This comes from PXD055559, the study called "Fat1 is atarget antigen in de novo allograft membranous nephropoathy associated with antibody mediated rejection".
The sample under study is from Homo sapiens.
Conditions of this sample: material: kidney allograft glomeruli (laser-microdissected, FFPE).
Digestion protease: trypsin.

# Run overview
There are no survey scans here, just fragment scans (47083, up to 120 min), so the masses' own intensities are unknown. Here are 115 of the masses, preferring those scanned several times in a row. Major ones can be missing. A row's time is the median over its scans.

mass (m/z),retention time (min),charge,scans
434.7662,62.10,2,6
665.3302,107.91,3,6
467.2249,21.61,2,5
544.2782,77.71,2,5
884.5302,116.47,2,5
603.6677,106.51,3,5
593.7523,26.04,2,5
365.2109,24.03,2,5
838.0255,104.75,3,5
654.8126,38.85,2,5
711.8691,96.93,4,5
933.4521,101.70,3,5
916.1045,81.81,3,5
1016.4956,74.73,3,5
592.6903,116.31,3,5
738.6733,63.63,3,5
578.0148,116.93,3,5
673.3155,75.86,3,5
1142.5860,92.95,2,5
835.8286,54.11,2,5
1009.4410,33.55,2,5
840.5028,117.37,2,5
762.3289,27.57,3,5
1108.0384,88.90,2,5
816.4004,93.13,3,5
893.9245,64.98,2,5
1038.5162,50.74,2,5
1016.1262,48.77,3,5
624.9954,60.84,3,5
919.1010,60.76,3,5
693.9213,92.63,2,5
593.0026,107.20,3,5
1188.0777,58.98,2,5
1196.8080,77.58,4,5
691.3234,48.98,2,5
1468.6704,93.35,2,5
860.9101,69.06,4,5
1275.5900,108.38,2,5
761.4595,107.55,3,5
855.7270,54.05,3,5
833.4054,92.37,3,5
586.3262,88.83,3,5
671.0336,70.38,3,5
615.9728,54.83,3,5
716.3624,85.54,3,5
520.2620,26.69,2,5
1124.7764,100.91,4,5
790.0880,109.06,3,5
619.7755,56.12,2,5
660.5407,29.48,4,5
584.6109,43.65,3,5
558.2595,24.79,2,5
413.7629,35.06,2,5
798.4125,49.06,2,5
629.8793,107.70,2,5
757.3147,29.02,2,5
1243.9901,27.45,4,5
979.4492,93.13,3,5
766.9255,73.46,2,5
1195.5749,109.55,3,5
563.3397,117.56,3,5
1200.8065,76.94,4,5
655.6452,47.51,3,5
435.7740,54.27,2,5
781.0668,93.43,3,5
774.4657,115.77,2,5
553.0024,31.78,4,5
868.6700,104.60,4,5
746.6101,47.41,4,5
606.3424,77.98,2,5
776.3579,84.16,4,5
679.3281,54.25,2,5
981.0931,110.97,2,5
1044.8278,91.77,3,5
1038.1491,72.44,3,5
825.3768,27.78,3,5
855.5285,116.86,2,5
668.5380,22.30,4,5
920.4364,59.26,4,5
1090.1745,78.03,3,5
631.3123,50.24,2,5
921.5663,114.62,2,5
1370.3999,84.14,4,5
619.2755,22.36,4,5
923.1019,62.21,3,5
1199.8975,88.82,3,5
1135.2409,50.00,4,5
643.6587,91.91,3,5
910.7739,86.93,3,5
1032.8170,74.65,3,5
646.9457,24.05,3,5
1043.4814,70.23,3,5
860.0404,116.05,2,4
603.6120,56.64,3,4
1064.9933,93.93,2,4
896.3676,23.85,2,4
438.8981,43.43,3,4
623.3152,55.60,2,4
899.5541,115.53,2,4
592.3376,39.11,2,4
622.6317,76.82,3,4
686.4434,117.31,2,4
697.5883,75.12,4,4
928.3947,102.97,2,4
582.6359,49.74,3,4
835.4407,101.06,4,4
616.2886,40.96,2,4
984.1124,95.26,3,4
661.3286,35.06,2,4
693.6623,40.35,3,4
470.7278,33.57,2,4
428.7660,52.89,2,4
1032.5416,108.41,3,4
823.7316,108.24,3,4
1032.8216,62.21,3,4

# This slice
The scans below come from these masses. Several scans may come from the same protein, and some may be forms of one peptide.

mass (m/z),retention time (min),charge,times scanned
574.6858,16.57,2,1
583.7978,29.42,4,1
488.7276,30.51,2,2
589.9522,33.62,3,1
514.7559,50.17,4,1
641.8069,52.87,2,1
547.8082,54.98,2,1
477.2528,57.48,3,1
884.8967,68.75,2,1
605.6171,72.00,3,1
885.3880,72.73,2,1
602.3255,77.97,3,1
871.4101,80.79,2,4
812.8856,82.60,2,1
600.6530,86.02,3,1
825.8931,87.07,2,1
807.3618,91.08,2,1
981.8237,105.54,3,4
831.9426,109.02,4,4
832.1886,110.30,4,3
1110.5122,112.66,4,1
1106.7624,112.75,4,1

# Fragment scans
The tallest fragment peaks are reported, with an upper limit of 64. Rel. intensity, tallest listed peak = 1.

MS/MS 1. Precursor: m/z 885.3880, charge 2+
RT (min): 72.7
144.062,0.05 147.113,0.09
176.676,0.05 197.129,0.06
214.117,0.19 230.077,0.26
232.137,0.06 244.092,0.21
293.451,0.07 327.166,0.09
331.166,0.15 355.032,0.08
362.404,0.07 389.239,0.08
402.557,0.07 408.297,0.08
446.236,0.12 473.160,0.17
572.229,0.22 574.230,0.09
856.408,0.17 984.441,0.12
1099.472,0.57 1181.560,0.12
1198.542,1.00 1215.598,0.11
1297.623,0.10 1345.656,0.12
Annotated peaks: 147.113 y1 +K; 389.239 y3 +LE; 984.441 y8; 1099.472 y9 +N[Deamidated]; 1198.542 y10 +V; 1297.623 y11 +V; 230.077 b2 +DN; 473.160 b4 +EN; 572.229 b5 +V; 214.117 int. NV; 244.092 int. NE
Potential peptides:
1) DNENVVN[Deamidated]EYSSELEK: 98%

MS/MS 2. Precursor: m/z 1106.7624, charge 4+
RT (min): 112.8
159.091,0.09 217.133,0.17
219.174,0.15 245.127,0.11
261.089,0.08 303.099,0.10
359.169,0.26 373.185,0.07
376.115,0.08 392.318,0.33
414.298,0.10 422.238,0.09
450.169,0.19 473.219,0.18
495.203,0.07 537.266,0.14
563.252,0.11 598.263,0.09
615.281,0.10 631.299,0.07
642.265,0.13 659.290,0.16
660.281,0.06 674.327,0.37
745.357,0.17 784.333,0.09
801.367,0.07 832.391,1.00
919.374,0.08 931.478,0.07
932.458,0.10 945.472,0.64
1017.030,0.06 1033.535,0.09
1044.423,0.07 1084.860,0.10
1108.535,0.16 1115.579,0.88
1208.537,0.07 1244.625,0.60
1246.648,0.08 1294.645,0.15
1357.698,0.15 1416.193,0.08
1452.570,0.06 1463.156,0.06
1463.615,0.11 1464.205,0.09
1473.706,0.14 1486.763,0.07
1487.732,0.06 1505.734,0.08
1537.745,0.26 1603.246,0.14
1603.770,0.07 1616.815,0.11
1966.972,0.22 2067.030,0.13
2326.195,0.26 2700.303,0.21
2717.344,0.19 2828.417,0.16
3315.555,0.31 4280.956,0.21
Annotated peaks: 422.238 y3 +QFK; 537.266 y4 +D; 674.327 y5 +H; 745.357 y6 +A; 373.185 y6²⁺; 832.391 y7 +S; 945.472 y8 +I; 1115.579 y10 +GL; 1244.625 y11 +E; 1357.698 y12 +I; 1486.763 y13 +E; 1966.972 y17; 1033.535 y18²⁺ +V; 2326.195 y20 +FI; 1294.645 y22²⁺ +DM[Oxidation]; 2717.344 y23 +Q[Deamidated]; 1537.745 y26²⁺ +EDL; 1603.246 y27²⁺ +M; 1208.537 y31³⁺; 615.281 b6; 801.367 b7 +W; 2700.303 y23-NH3; 1464.205 y25-H2O²⁺; 1505.734 y26-CH4SO²⁺; 598.263 b6-NH3; 784.333 b7-NH3; 1044.423 b9-NH3; 217.133 int. PF-CO; 245.127 int. PF; 261.089 int. ME; 359.169 int. PFN; 376.115 int. MED; 659.290 int. PFNNW; 159.091 imm. W
Potential peptides:
1) AAPFNNWMESAMEDLQ[Deamidated]DM[Oxidation]FIVHTIEEIEGLISAHDQFK: 70%
2) AAPFNNWMESAMEDLQDM[Oxidation]FIVHTIEEIEGLISAHDQFK with an M+1 precursor: 20%
The extra dalton could be deamidation or an isotope peak.

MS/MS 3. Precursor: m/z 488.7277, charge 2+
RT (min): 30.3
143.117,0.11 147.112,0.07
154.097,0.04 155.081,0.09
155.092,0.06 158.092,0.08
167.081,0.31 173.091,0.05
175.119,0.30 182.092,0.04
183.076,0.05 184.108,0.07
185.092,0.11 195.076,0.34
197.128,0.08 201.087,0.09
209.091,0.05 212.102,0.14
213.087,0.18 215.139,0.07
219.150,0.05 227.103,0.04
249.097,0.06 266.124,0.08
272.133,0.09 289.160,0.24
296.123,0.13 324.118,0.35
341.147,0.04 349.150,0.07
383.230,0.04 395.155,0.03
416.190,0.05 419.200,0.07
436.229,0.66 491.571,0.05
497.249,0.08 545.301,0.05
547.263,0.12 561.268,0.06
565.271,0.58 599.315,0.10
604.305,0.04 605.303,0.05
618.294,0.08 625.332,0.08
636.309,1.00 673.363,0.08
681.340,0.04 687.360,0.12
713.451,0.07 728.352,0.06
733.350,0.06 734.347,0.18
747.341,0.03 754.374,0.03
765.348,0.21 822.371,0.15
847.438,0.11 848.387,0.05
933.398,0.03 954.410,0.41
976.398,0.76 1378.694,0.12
Annotated peaks: 175.119 y1 +R; 289.160 y2 +N; 436.229 y3 +F; 565.271 y4 +E; 636.309 y5 +A; 765.348 y6 +E; 822.371 y7 +G; 155.081 b1 +[Delta:H(2)C(2)]-Q; 212.102 b2 +G; 341.147 b3 +E; 158.092 y1-NH3; 272.133 y2-NH3; 419.200 y3-NH3; 547.263 y4-H2O; 618.294 y5-H2O; 747.341 y6-H2O; 195.076 b2-NH3; 324.118 b3-NH3; 395.155 b4-NH3; 184.108 a2; 173.091 int. EA-CO; 183.076 int. EA-H2O; 201.087 int. EA
Potential peptides:
1) [Delta:H(2)C(2)]-QGEAEFNR: 85%

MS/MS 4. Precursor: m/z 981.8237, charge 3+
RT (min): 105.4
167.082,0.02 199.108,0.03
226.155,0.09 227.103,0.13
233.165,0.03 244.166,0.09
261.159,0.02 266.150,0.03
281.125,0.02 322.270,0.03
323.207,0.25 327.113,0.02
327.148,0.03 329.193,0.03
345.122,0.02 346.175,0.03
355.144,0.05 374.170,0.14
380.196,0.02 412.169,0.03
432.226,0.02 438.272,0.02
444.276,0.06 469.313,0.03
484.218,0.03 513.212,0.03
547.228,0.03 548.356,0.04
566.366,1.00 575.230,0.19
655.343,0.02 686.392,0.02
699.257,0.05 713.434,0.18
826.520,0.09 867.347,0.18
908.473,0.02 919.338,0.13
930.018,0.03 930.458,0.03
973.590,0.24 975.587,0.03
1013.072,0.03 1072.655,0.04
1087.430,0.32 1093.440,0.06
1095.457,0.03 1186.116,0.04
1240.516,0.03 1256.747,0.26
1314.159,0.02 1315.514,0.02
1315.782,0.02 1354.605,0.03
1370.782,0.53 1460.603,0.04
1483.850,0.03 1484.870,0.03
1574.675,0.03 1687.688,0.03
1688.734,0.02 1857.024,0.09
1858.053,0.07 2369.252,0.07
Annotated peaks: 244.166 y2 +PK; 469.313 y4 +PK; 566.366 y5 +P; 713.434 y6 +F; 826.520 y7 +L; 973.590 y8 +F; 1072.655 y9 +V; 1256.747 y11 +PS; 1370.782 y13 +GG; 1483.850 y14 +L; 1857.024 y17 +PEF; 1013.072 y19²⁺ +PA; 2369.252 y22 +PSC[Carbamidomethyl]; 575.230 b5; 919.338 b8 +PSC[Carbamidomethyl]; 1087.430 b10 +PA; 1460.603 b13 +PEF; 226.155 y2-H2O; 199.108 int. PE-CO; 227.103 int. PE; 233.165 int. FL-CO; 261.159 int. FL; 266.150 int. PAP; 323.207 int. PPK; 327.113 int. C[Carbamidomethyl]PS-H2O; 345.122 int. C[Carbamidomethyl]PS; 355.144 int. PPC[Carbamidomethyl]; 374.170 int. PEF; 513.212 int. PSC[Carbamidomethyl]PA; 655.343 int. PAPEFL; 699.257 int. PPC[Carbamidomethyl]PSC[Carbamidomethyl]
Potential peptides:
1) YGPPC[Carbamidomethyl]PSC[Carbamidomethyl]PAPEFLGGPSVFLFPPKPK: 99%

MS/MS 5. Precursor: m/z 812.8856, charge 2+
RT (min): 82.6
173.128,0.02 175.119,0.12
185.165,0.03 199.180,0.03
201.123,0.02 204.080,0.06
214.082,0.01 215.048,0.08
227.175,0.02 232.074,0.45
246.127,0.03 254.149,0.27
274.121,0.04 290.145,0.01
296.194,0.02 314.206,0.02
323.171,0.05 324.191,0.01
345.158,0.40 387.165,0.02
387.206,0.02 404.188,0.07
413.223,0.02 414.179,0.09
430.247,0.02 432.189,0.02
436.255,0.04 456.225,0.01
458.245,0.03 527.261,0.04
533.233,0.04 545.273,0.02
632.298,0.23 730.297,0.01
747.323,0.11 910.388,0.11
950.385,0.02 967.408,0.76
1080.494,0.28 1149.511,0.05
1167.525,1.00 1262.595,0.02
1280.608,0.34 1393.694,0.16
Annotated peaks: 175.119 y1 +R; 290.145 y2 +D; 404.188 y3 +N; 533.233 y4 +E; 632.298 y5 +V; 747.323 y6 +D; 910.388 y7 +Y; 967.408 y8 +G; 1080.494 y9 +L; 1167.525 y10 +S; 1280.608 y11 +I; 1393.694 y12 +L; 232.074 b2 +AC[Carbamidomethyl]; 345.158 b3 +L; 458.245 b4 +I; 545.273 b5 +S; 387.165 y3-NH3; 730.297 y6-NH3; 950.385 y8-NH3; 1149.511 y10-H2O; 1262.595 y11-H2O; 527.261 b5-H2O; 204.080 a2; 430.247 a4; 173.128 int. IS-CO; 199.180 int. LI-CO; 201.123 int. IS; 227.175 int. LI; 246.127 int. C[Carbamidomethyl]L-CO; 274.121 int. C[Carbamidomethyl]L; 296.194 int. LIS-H2O; 314.206 int. LIS; 387.206 int. C[Carbamidomethyl]LI
Potential peptides:
1) AC[Carbamidomethyl]LISLGYDVENDR: 99%

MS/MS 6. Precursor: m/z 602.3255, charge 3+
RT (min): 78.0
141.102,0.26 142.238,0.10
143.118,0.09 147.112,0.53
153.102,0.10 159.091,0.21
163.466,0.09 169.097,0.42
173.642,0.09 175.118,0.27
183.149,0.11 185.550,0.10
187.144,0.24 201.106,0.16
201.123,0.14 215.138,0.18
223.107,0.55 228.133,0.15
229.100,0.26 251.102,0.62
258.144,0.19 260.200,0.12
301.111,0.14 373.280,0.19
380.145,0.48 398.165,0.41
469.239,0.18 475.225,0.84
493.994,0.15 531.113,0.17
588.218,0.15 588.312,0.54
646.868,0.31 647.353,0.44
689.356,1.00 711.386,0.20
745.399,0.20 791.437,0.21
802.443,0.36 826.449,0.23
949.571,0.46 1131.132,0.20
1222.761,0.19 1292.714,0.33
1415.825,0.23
Annotated peaks: 147.112 y1 +K; 260.200 y2 +L; 373.280 y3 +L; 187.144 y3²⁺; 1292.714 y12; 646.868 y12²⁺; 169.097 b2 +AP; 141.102 a2
Potential peptides:
1) APMVNPTLGVHEADLLK: 60%

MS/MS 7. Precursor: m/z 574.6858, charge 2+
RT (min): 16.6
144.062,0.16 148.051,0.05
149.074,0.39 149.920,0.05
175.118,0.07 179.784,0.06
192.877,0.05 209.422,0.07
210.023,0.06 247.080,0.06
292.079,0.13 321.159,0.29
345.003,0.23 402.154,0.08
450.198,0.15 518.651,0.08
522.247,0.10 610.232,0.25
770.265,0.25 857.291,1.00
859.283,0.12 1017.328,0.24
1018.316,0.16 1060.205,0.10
Annotated peaks: 321.159 y2 +C[Propionamide]K; 450.198 y3 +E; 610.232 y4 +C[Carbamidomethyl]; 770.265 y5 +C[Carbamidomethyl]; 857.291 y6 +S; 1017.328 y7 +C[Carbamidomethyl]; 292.079 b2 +MC[Carbamidomethyl]
Potential peptides:
1) MC[Carbamidomethyl]SC[Carbamidomethyl]C[Carbamidomethyl]EC[Propionamide]K: 75%

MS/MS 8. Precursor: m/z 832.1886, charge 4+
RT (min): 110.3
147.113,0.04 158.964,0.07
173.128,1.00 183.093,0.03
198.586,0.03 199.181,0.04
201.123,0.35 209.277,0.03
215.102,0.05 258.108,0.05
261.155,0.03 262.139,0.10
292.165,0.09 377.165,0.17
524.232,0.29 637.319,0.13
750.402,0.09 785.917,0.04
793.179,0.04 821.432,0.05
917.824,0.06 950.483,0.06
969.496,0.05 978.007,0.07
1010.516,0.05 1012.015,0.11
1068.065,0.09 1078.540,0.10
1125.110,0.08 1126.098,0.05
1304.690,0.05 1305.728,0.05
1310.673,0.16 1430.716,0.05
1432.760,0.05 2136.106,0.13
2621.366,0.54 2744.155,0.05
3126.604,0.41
Annotated peaks: 147.113 y1 +K; 262.139 y2 +N[Deamidated]; 377.165 y3 +D; 524.232 y4 +F; 637.319 y5 +I; 750.402 y6 +L; 821.432 y7 +A; 950.483 y8 +E; 1078.540 y9 +Q; 1304.690 y11 +LI; 1432.760 y12 +Q; 978.007 y16²⁺; 1310.673 y22²⁺; 201.123 b2 +SI; 1068.065 b18²⁺; 969.496 y16-NH3²⁺; 173.128 a2; 215.102 int. VD; 258.108 int. EQ; 292.165 int. YK
Potential peptides:
1) SIVDYKPNLDLLEQQHQLIQEALIFDN[Deamidated]K: 98%

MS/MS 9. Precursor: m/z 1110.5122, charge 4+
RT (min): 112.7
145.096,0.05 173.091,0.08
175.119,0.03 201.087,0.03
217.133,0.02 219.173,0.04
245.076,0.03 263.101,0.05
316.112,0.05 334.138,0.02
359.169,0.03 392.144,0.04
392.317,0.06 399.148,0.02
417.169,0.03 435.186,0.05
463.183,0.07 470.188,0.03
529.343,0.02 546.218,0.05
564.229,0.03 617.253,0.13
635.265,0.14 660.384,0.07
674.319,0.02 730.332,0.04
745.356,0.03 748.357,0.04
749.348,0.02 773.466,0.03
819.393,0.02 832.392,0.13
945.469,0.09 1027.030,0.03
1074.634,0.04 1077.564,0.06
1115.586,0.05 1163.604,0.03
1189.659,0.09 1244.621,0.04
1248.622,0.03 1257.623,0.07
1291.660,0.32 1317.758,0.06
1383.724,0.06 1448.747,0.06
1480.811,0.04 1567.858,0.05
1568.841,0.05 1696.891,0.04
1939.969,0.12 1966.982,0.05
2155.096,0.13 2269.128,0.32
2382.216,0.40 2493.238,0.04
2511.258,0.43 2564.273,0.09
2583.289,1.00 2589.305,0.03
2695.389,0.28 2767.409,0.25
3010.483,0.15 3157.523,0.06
Annotated peaks: 674.319 y5; 745.356 y6 +A; 832.392 y7 +S; 945.469 y8 +I; 1115.586 y10 +GL; 1244.621 y11 +E; 1966.982 y17; 1163.604 y20²⁺ +FIV
Potential peptides:
1) AAPFNNWM[Oxidation]ESAM[Oxidation]EDLQDMFIVHTIEEIEGLISAHDQFK: 20%
2) AAPFNNWM[Oxidation]ESAMEDLQDM[Oxidation]FIVHTIEEIEGLISAHDQFK: 20%
3) AAPFNNWMESAM[Oxidation]EDLQDM[Oxidation]FIVHTIEEIEGLISAHDQFK: 15%
Localization is not certain.

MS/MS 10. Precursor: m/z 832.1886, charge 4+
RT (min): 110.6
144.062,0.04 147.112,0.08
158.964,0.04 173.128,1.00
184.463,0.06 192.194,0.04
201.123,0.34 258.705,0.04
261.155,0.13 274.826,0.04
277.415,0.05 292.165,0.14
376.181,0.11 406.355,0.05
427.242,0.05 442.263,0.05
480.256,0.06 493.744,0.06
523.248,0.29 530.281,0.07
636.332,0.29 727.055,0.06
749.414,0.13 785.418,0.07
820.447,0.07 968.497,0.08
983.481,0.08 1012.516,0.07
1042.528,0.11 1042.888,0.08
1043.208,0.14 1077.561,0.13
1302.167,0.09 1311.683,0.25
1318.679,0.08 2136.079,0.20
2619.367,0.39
Annotated peaks: 147.112 y1 +K; 261.155 y2 +N; 376.181 y3 +D; 523.248 y4 +F; 636.332 y5 +I; 749.414 y6 +L; 820.447 y7 +A; 1077.561 y9 +QE; 785.418 y13²⁺; 1042.528 y26³⁺; 201.123 b2 +SI; 2136.079 b18; 530.281 y9-H2O²⁺; 1302.167 y22-NH3²⁺; 173.128 a2; 292.165 int. YK
Potential peptides:
1) SIVDYKPNLDLLEQQHQ[Deamidated]LIQEALIFDNK: 40%
2) SIVDYKPN[Deamidated]LDLLEQQHQLIQEALIFDNK: 25%
3) SIVDYKPNLDLLEQQ[Deamidated]HQLIQEALIFDNK: 10%
4) SIVDYKPNLDLLEQ[Deamidated]QHQLIQEALIFDNK: 10%
Localization is not certain.

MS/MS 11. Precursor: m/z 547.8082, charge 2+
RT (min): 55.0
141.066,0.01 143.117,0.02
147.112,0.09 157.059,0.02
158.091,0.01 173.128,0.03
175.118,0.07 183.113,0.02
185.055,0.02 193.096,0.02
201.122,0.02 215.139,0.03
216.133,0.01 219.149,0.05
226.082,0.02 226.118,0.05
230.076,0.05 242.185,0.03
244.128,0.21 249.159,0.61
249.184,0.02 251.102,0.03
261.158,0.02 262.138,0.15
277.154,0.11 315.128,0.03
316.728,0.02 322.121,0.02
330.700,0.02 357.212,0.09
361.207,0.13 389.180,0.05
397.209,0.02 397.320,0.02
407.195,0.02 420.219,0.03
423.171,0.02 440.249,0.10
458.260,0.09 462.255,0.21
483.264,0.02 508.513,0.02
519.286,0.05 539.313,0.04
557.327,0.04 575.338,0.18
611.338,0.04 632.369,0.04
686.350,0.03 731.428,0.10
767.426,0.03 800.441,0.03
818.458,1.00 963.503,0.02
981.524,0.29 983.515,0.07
Annotated peaks: 147.112 y1 +K; 261.158 y2 +N; 731.428 y5 +KWR; 818.458 y6 +S; 981.524 y7 +Y; 277.154 b2 +LY; 244.128 y2-NH3; 249.159 a2; 216.133 int. SK; 251.102 int. YS
Potential peptides:
1) LYSKWRNK: 70%

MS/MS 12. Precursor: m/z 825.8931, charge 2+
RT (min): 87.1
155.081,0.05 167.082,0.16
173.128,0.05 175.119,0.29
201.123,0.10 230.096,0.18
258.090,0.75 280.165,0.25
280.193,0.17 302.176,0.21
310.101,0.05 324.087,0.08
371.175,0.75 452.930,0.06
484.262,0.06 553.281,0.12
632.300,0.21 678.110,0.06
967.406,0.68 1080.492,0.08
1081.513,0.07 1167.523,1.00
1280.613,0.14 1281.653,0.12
Relative to scan 5, the neutral mass is about 26.02 Da heavier. Recurring here: scan 5's y1, y5, y8, y9, y10 and y11. Moved by the same mass: scan 5's b2 to 258.090, b3 to 371.175, b4 to 484.262.
Annotated peaks: 175.119 y1 +R; 632.300 y5; 967.406 y8 +GYD; 1080.492 y9 +L; 1167.523 y10 +S; 1280.613 y11 +I; 258.090 b2 +[Delta:H(2)C(2)]-AC[Carbamidomethyl]; 371.175 b3 +L; 484.262 b4 +I; 553.281 b5-H2O; 230.096 a2; 173.128 int. IS-CO; 201.123 int. IS
Potential peptides:
1) [Delta:H(2)C(2)]-AC[Carbamidomethyl]LISLGYDVENDR: 90%

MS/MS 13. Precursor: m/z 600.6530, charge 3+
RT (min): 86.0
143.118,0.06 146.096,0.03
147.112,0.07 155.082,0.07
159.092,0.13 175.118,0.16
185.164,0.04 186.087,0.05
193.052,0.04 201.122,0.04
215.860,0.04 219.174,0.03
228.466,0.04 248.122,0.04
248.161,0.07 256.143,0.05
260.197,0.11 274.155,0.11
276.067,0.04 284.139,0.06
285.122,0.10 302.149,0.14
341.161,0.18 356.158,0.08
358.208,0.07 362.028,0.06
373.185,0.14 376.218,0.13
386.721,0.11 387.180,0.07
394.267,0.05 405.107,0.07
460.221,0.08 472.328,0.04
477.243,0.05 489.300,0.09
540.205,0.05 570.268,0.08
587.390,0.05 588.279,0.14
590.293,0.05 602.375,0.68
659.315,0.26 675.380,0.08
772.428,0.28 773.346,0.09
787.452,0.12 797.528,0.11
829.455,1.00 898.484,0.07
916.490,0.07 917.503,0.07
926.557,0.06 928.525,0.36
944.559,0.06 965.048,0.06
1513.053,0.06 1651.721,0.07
Annotated peaks: 147.112 y1 +K; 248.161 y2 +T; 376.218 y3 +Q; 489.300 y4 +I; 675.380 y5 +W; 772.428 y6 +P; 386.721 y6²⁺; 829.455 y7 +G; 928.525 y8 +V; 155.082 b1 +[Delta:H(2)C(2)]-Q; 302.149 b2 +F; 373.185 b3 +A; 460.221 b4 +S; 588.279 b5 +Q; 659.315 b6 +A; 773.346 b7 +N; 358.208 y3-H2O; 284.139 b2-H2O; 285.122 b2-NH3; 356.158 b3-NH3; 570.268 b5-H2O; 274.155 a2; 186.087 int. AN; 341.161 int. GPW; 159.092 imm. W
Potential peptides:
1) [Delta:H(2)C(2)]-QFASQANVVGPWIQTK: 90%

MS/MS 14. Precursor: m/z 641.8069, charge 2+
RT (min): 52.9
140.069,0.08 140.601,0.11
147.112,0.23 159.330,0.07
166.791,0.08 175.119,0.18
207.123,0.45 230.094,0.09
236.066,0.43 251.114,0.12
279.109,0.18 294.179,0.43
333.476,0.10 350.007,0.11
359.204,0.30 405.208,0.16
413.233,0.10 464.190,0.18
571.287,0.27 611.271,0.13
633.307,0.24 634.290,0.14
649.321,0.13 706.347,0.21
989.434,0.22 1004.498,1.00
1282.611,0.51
Annotated peaks: 147.112 y1 +K; 294.179 y2 +F; 649.321 y5 +PEE; 706.347 y6 +G; 1004.498 y10; 571.287 y11²⁺ +H; 279.109 b2 +[Delta:H(2)C(2)]-DH; 464.190 b5 +GGA; 634.290 b7 +LG; 989.434 b10 +PEE; 405.208 y3-H2O; 251.114 a2; 1282.611 precursor
Potential peptides:
1) [Delta:H(2)C(2)]-DHGGALGPEEFK: 85%

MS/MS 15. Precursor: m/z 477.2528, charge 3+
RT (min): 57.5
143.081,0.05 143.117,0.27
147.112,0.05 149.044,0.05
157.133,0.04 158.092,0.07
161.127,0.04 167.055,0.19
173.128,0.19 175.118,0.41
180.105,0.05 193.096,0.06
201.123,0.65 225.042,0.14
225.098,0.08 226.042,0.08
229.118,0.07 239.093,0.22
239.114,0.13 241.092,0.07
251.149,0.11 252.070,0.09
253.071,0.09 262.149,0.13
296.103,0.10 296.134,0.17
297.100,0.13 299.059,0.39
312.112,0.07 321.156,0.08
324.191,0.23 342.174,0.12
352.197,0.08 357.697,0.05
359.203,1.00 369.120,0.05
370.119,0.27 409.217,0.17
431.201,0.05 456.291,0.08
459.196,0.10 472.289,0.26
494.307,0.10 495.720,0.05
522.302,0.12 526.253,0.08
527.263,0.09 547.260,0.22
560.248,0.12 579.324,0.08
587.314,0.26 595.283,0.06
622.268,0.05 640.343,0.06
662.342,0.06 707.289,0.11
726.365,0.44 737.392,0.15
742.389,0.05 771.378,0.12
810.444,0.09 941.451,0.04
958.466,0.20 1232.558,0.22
Annotated peaks: 175.118 y1 +R; 262.149 y2 +S; 359.203 y3 +P; 180.105 y3²⁺; 472.289 y4 +L; 587.314 y5 +D; 409.217 b4; 522.302 b5 +I; 579.324 b6 +G; 742.389 b7 +Y; 958.466 b9 +TD; 158.092 y1-NH3; 342.174 y3-NH3; 527.263 b10-H2O²⁺; 143.117 a2; 494.307 a5; 352.197 int. ITH
Potential peptides:
1) GITHIGYTDLPSR: 99%

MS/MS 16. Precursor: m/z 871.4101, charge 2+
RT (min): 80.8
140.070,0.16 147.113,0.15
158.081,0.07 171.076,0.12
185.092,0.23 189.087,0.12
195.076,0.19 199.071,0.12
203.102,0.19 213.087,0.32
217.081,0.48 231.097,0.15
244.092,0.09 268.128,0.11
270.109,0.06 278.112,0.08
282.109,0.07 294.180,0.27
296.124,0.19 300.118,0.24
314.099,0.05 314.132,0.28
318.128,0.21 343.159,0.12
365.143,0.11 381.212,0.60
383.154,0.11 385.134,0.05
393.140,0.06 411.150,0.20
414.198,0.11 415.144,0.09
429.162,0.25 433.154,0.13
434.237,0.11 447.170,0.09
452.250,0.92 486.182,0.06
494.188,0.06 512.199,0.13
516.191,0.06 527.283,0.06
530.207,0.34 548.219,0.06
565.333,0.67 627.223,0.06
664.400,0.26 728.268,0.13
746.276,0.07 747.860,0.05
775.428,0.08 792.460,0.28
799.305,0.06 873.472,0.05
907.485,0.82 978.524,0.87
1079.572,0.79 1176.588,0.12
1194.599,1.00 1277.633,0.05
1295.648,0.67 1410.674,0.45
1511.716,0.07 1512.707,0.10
Annotated peaks: 147.113 y1 +K; 294.180 y2 +F; 381.212 y3 +S; 452.250 y4 +A; 565.333 y5 +I; 664.400 y6 +V; 792.460 y7 +Q; 907.485 y8 +D; 978.524 y9 +A; 1079.572 y10 +T; 1194.599 y11 +D; 1295.648 y12 +T; 1410.674 y13 +D; 1511.716 y14 +T; 231.097 b2 +ET; 447.170 b4 +TD; 548.219 b5 +T; 434.237 y4-H2O; 775.428 y7-NH3; 1176.588 y11-H2O; 1277.633 y12-H2O; 213.087 b2-H2O; 314.132 b3-H2O; 429.162 b4-H2O; 530.207 b5-H2O; 746.276 b7-H2O; 203.102 a2; 189.087 int. TD-CO; 199.071 int. TD-H2O; 217.081 int. TD; 244.092 int. DQ; 300.118 int. TTD-H2O; 318.128 int. TTD; 343.159 int. DQV; 414.198 int. ADQV; 433.154 int. TDTD; 1512.707 y14+i
Potential peptides:
1) ETTDTDTADQVIASFK: 99%

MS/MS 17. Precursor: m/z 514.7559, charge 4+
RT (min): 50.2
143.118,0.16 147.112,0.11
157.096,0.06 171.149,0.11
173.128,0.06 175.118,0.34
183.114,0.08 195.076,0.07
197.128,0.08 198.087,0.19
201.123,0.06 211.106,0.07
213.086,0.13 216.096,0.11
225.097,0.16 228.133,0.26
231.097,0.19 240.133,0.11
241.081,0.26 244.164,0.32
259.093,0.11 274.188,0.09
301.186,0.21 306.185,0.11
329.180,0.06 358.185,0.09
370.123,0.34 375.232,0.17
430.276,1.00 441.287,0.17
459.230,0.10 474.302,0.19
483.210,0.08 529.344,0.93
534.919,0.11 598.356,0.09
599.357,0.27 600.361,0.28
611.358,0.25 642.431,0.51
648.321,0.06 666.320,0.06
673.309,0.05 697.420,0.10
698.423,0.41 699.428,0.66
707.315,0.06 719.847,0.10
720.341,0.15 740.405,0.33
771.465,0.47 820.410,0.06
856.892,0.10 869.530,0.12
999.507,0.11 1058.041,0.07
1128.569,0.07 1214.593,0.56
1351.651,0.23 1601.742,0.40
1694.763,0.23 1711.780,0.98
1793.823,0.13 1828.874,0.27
Annotated peaks: 175.118 y1 +R; 375.232 y3 +SL; 474.302 y4 +V; 611.358 y5 +H; 306.185 y5²⁺; 740.405 y6 +E; 999.507 y8 +MQ; 1214.593 y10 +SQ; 1351.651 y11 +H; 719.847 y12²⁺ +S; 1601.742 y13 +Y; 1828.874 y15 +VQ; 228.133 b3 +AGV; 1711.780 y14-H2O; 856.892 y14-NH3²⁺
Potential peptides:
1) AGVVQYSHSQMQEHVSLR: 99%

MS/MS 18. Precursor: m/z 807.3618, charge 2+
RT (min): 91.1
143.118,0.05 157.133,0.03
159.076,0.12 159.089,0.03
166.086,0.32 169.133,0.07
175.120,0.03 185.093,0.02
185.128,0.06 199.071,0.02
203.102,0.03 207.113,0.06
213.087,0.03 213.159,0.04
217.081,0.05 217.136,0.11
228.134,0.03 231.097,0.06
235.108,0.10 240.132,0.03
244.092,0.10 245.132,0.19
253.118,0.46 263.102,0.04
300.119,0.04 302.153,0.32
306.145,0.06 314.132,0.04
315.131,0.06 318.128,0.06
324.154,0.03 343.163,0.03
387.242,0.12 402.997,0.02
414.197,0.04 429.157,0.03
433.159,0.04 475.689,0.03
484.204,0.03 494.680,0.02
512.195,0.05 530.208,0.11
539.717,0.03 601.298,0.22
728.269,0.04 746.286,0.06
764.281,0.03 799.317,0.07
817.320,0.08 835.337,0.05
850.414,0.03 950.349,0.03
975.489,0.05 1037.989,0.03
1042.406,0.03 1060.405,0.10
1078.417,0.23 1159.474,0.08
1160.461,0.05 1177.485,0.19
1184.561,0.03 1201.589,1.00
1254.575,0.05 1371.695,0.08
Compared with scan 16, the neutral mass is about 128.10 Da lighter. Shared peaks include scan 16's b2. Shifted by that mass: that scan's y2 to 166.086 (y1 here), y3 to 253.118 (y2 here), y4 to 324.154 (y3 here).
Annotated peaks: 166.086 y1 +F; 253.118 y2 +S; 324.154 y3 +A; 231.097 b2 +ET; 835.337 b8; 950.349 b9 +D; 1078.417 b10 +Q; 1177.485 b11 +V; 235.108 y2-H2O; 306.145 y3-H2O; 213.087 b2-H2O; 314.132 b3-H2O; 429.157 b4-H2O; 530.208 b5-H2O; 746.286 b7-H2O; 817.320 b8-H2O; 1060.405 b10-H2O; 1159.474 b11-H2O; 1160.461 b11-NH3; 203.102 a2; 300.119 int. TTD-H2O; 315.131 int. ADQ; 318.128 int. TTD; 343.163 int. DQV; 414.197 int. ADQV; 433.159 int. TDTD
Potential peptides:
1) ETTDTDTADQVIASF: 99%

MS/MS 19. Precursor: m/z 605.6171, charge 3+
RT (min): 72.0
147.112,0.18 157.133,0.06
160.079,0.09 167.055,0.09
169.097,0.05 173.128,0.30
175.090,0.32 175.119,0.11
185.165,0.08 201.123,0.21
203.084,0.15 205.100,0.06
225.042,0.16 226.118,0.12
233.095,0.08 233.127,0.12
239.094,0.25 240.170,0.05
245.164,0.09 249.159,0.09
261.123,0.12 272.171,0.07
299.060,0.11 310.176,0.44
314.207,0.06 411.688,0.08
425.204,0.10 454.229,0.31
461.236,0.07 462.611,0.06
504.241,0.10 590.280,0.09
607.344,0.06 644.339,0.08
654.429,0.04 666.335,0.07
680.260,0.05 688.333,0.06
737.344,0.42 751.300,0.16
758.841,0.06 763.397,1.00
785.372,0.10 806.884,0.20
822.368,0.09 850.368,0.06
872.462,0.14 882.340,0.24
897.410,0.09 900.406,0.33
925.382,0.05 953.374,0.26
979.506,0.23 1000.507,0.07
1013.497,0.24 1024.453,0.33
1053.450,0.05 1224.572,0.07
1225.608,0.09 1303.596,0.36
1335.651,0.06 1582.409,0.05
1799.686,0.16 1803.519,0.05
Annotated peaks: 147.112 y1 +K; 310.176 y2 +Y; 425.204 y3 +D; 666.335 y6 +GAL; 763.397 y7 +P; 1224.572 y12; 806.884 y15²⁺ +PYQ; 203.084 b2 +MA; 882.340 b8; 953.374 b9 +A; 175.090 a2; 925.382 a9; 226.118 int. PGA; 454.229 int. PGALD; 680.260 int. PYQGPD[Cation:Na]
Potential peptides:
1) MAPYQGPDAVPGALDYK with a sodium ion in place of a proton (+21.982 Da); the site is not settled: 90%

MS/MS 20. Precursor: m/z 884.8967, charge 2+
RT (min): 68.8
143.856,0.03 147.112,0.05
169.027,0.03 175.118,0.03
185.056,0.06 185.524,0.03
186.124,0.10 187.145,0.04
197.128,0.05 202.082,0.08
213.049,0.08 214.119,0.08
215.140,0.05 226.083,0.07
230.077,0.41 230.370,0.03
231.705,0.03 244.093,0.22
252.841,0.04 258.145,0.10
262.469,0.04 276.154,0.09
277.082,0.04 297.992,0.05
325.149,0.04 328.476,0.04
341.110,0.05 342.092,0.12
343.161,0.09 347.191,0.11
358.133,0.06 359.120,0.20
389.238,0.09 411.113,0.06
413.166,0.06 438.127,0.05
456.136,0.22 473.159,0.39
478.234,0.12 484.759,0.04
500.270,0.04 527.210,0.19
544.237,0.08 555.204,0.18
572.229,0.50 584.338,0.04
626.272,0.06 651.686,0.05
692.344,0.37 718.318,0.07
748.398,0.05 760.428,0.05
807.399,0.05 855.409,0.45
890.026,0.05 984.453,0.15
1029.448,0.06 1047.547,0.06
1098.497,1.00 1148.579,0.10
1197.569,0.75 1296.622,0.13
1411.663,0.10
Against scan 1, this peptide measures about 0.98 Da lighter. Shared peaks include scan 1's b2, b4, b5, y1, y3 and y8. Moved by the same mass: that scan's y9 to 1098.497, y10 to 1197.569, y11 to 1296.622.
Annotated peaks: 147.112 y1 +K; 276.154 y2 +E; 389.238 y3 +L; 692.344 y6 +SSE; 855.409 y7 +Y; 984.453 y8 +E; 1098.497 y9 +N; 1197.569 y10 +V; 1296.622 y11 +V; 230.077 b2 +DN; 359.120 b3 +E; 473.159 b4 +N; 572.229 b5 +V; 258.145 y2-H2O; 500.270 y4-H2O; 213.049 b2-NH3; 341.110 b3-H2O; 342.092 b3-NH3; 456.136 b4-NH3; 555.204 b5-NH3; 202.082 a2; 544.237 a5; 186.124 int. NV-CO; 214.119 int. NV; 226.083 int. NE-H2O; 244.093 int. NE; 325.149 int. ENV-H2O; 343.161 int. ENV; 358.133 int. NEN
Potential peptides:
1) DNENVVNEYSSELEK: 99%

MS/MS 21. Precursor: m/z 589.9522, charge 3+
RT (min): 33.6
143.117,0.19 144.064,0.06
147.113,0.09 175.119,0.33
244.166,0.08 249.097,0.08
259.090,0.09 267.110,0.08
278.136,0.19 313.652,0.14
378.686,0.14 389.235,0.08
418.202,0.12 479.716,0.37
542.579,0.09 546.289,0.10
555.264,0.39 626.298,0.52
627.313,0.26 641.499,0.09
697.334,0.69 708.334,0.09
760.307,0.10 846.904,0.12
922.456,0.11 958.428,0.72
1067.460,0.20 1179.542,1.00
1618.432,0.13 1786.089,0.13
Annotated peaks: 175.119 y1 +R; 418.202 y3 +QD; 555.264 y4 +H; 278.136 y4²⁺; 626.298 y5 +A; 313.652 y5²⁺; 697.334 y6 +A; 542.579 y14³⁺; 378.686 b6²⁺; 958.428 b8 +SD; 479.716 b8²⁺
Potential peptides:
1) K[Methyl]HEAFESDLAAHQDR: 90%

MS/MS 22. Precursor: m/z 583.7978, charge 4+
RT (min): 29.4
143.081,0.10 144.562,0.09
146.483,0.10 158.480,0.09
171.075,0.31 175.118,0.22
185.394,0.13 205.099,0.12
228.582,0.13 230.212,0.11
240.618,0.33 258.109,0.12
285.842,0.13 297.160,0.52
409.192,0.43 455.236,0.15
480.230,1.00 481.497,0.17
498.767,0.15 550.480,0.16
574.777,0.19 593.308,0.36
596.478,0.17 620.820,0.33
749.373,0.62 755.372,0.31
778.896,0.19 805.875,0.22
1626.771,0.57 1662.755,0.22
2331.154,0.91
Annotated peaks: 175.118 y1 +R; 755.372 y6; 620.820 y10²⁺; 749.373 y12²⁺ +EQ; 1626.771 y13 +E; 409.192 b3 +RDH; 205.099 b3²⁺; 480.230 b4 +A; 240.618 b4²⁺; 593.308 b5 +L; 297.160 b5²⁺; 258.109 int. EQ
Potential peptides:
1) RDHALLEEQSK[Methyl]QQSNEHLR: 35%

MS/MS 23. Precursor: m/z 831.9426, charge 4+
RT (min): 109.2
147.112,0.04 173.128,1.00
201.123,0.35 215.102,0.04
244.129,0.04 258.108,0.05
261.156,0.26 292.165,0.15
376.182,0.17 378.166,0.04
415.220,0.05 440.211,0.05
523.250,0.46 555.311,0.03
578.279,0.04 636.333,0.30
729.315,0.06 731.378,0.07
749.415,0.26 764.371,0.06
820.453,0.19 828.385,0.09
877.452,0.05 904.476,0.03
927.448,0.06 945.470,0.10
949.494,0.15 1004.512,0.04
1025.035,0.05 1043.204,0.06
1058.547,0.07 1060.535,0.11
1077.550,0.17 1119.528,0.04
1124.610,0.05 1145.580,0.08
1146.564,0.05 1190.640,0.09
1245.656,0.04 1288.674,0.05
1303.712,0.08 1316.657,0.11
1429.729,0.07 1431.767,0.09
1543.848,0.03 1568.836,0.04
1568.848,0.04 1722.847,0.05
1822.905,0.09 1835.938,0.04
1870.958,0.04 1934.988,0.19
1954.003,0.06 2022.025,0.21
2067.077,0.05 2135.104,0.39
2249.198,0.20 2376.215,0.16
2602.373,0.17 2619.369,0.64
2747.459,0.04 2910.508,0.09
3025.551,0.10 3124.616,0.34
Against scan 8, the neutral mass is about 0.98 Da lighter. The peaks in common include scan 8's b2 and y1. Moved by the same mass: scan 8's y2 to 261.156, y3 to 376.182, y4 to 523.250, y5 to 636.333, y6 to 749.415.
Annotated peaks: 147.112 y1 +K; 261.156 y2 +N; 376.182 y3 +D; 523.250 y4 +F; 636.333 y5 +I; 749.415 y6 +L; 820.453 y7 +A; 949.494 y8 +E; 1077.550 y9 +Q; 1190.640 y10 +I; 1303.712 y11 +L; 1431.767 y12 +Q; 1568.848 y13 +H; 1954.003 y16 +EQQ; 2067.077 y17 +L; 2619.369 y22; 2747.459 y23 +K; 2910.508 y24 +Y; 3025.551 y25 +D; 3124.616 y26 +V; 201.123 b2 +SI; 415.220 b4 +VD; 578.279 b5 +Y; 1145.580 b10; 2022.025 b17; 2135.104 b18 +L; 1124.610 b19²⁺ +I; 1288.674 b22²⁺ +QEA; 244.129 y2-NH3; 1060.535 y9-NH3; 904.476 y15-NH3²⁺; 1025.035 y17-H2O²⁺; 2602.373 y22-NH3; 173.128 a2; 215.102 int. VD; 258.108 int. EQ; 292.165 int. YK; 378.166 int. VDY; 440.211 int. PNLD
Potential peptides:
1) SIVDYKPNLDLLEQQHQLIQEALIFDNK: 99%

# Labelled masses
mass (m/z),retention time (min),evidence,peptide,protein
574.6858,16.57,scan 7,MC[Carbamidomethyl]SC[Carbamidomethyl]C[Carbamidomethyl]EC[Propionamide]K (uncertain),"COL6A1, if the peptide is right"
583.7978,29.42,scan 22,RDHALLEEQSK[Methyl]QQSNEHLR (only a guess),"ACTN4, if the peptide is right"
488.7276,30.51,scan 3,[Delta:H(2)C(2)]-QGEAEFNR,ACTN4
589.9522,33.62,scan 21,K[Methyl]HEAFESDLAAHQDR,ACTN4 (or a close relative)
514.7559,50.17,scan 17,AGVVQYSHSQMQEHVSLR,COL6A1
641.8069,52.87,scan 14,[Delta:H(2)C(2)]-DHGGALGPEEFK,ACTN4
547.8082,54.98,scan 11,LYSKWRNK (uncertain),-
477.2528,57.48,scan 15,GITHIGYTDLPSR,NNT
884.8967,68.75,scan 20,DNENVVNEYSSELEK,FGB
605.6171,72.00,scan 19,MAPYQGPDAVPGALDYK with a sodium ion in place of a proton (+21.982 Da); the site is not settled,ACTN4
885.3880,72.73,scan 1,DNENVVN[Deamidated]EYSSELEK,FGB
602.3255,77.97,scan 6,APMVNPTLGVHEADLLK (uncertain),"NNT, if the peptide is right"
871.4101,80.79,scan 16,ETTDTDTADQVIASFK,ACTN4
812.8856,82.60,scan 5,AC[Carbamidomethyl]LISLGYDVENDR,ACTN4
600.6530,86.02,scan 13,[Delta:H(2)C(2)]-QFASQANVVGPWIQTK,ACTN4
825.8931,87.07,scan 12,[Delta:H(2)C(2)]-AC[Carbamidomethyl]LISLGYDVENDR,ACTN4
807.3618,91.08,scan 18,ETTDTDTADQVIASF,ACTN4
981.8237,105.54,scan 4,YGPPC[Carbamidomethyl]PSC[Carbamidomethyl]PAPEFLGGPSVFLFPPKPK,IGHG4
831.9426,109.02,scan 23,SIVDYKPNLDLLEQQHQLIQEALIFDNK,ACTN4
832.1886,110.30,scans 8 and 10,SIVDYKPNLDLLEQQHQLIQEALIFDN[Deamidated]K,ACTN4
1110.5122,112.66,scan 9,AAPFNNWM[Oxidation]ESAM[Oxidation]EDLQDMFIVHTIEEIEGLISAHDQFK (only a guess),"ACTN4, if the peptide is right"
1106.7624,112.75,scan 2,AAPFNNWMESAMEDLQ[Deamidated]DM[Oxidation]FIVHTIEEIEGLISAHDQFK (uncertain),ACTN4

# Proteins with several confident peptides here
- Scans 2, 3, 5, 8, 10, 12, 13, 14, 16, 18, 19, 21 and 23: 10 peptides of Alpha-actinin-4 (ACTN4, O43707). These scans cover residues 455-469, 537-574, 653-668, 696-723, 780-813, 838-853 and 883-899 of its 911 residues. 1 of the peptides could also come from a close relative. Scans 9 and 22 may belong here too.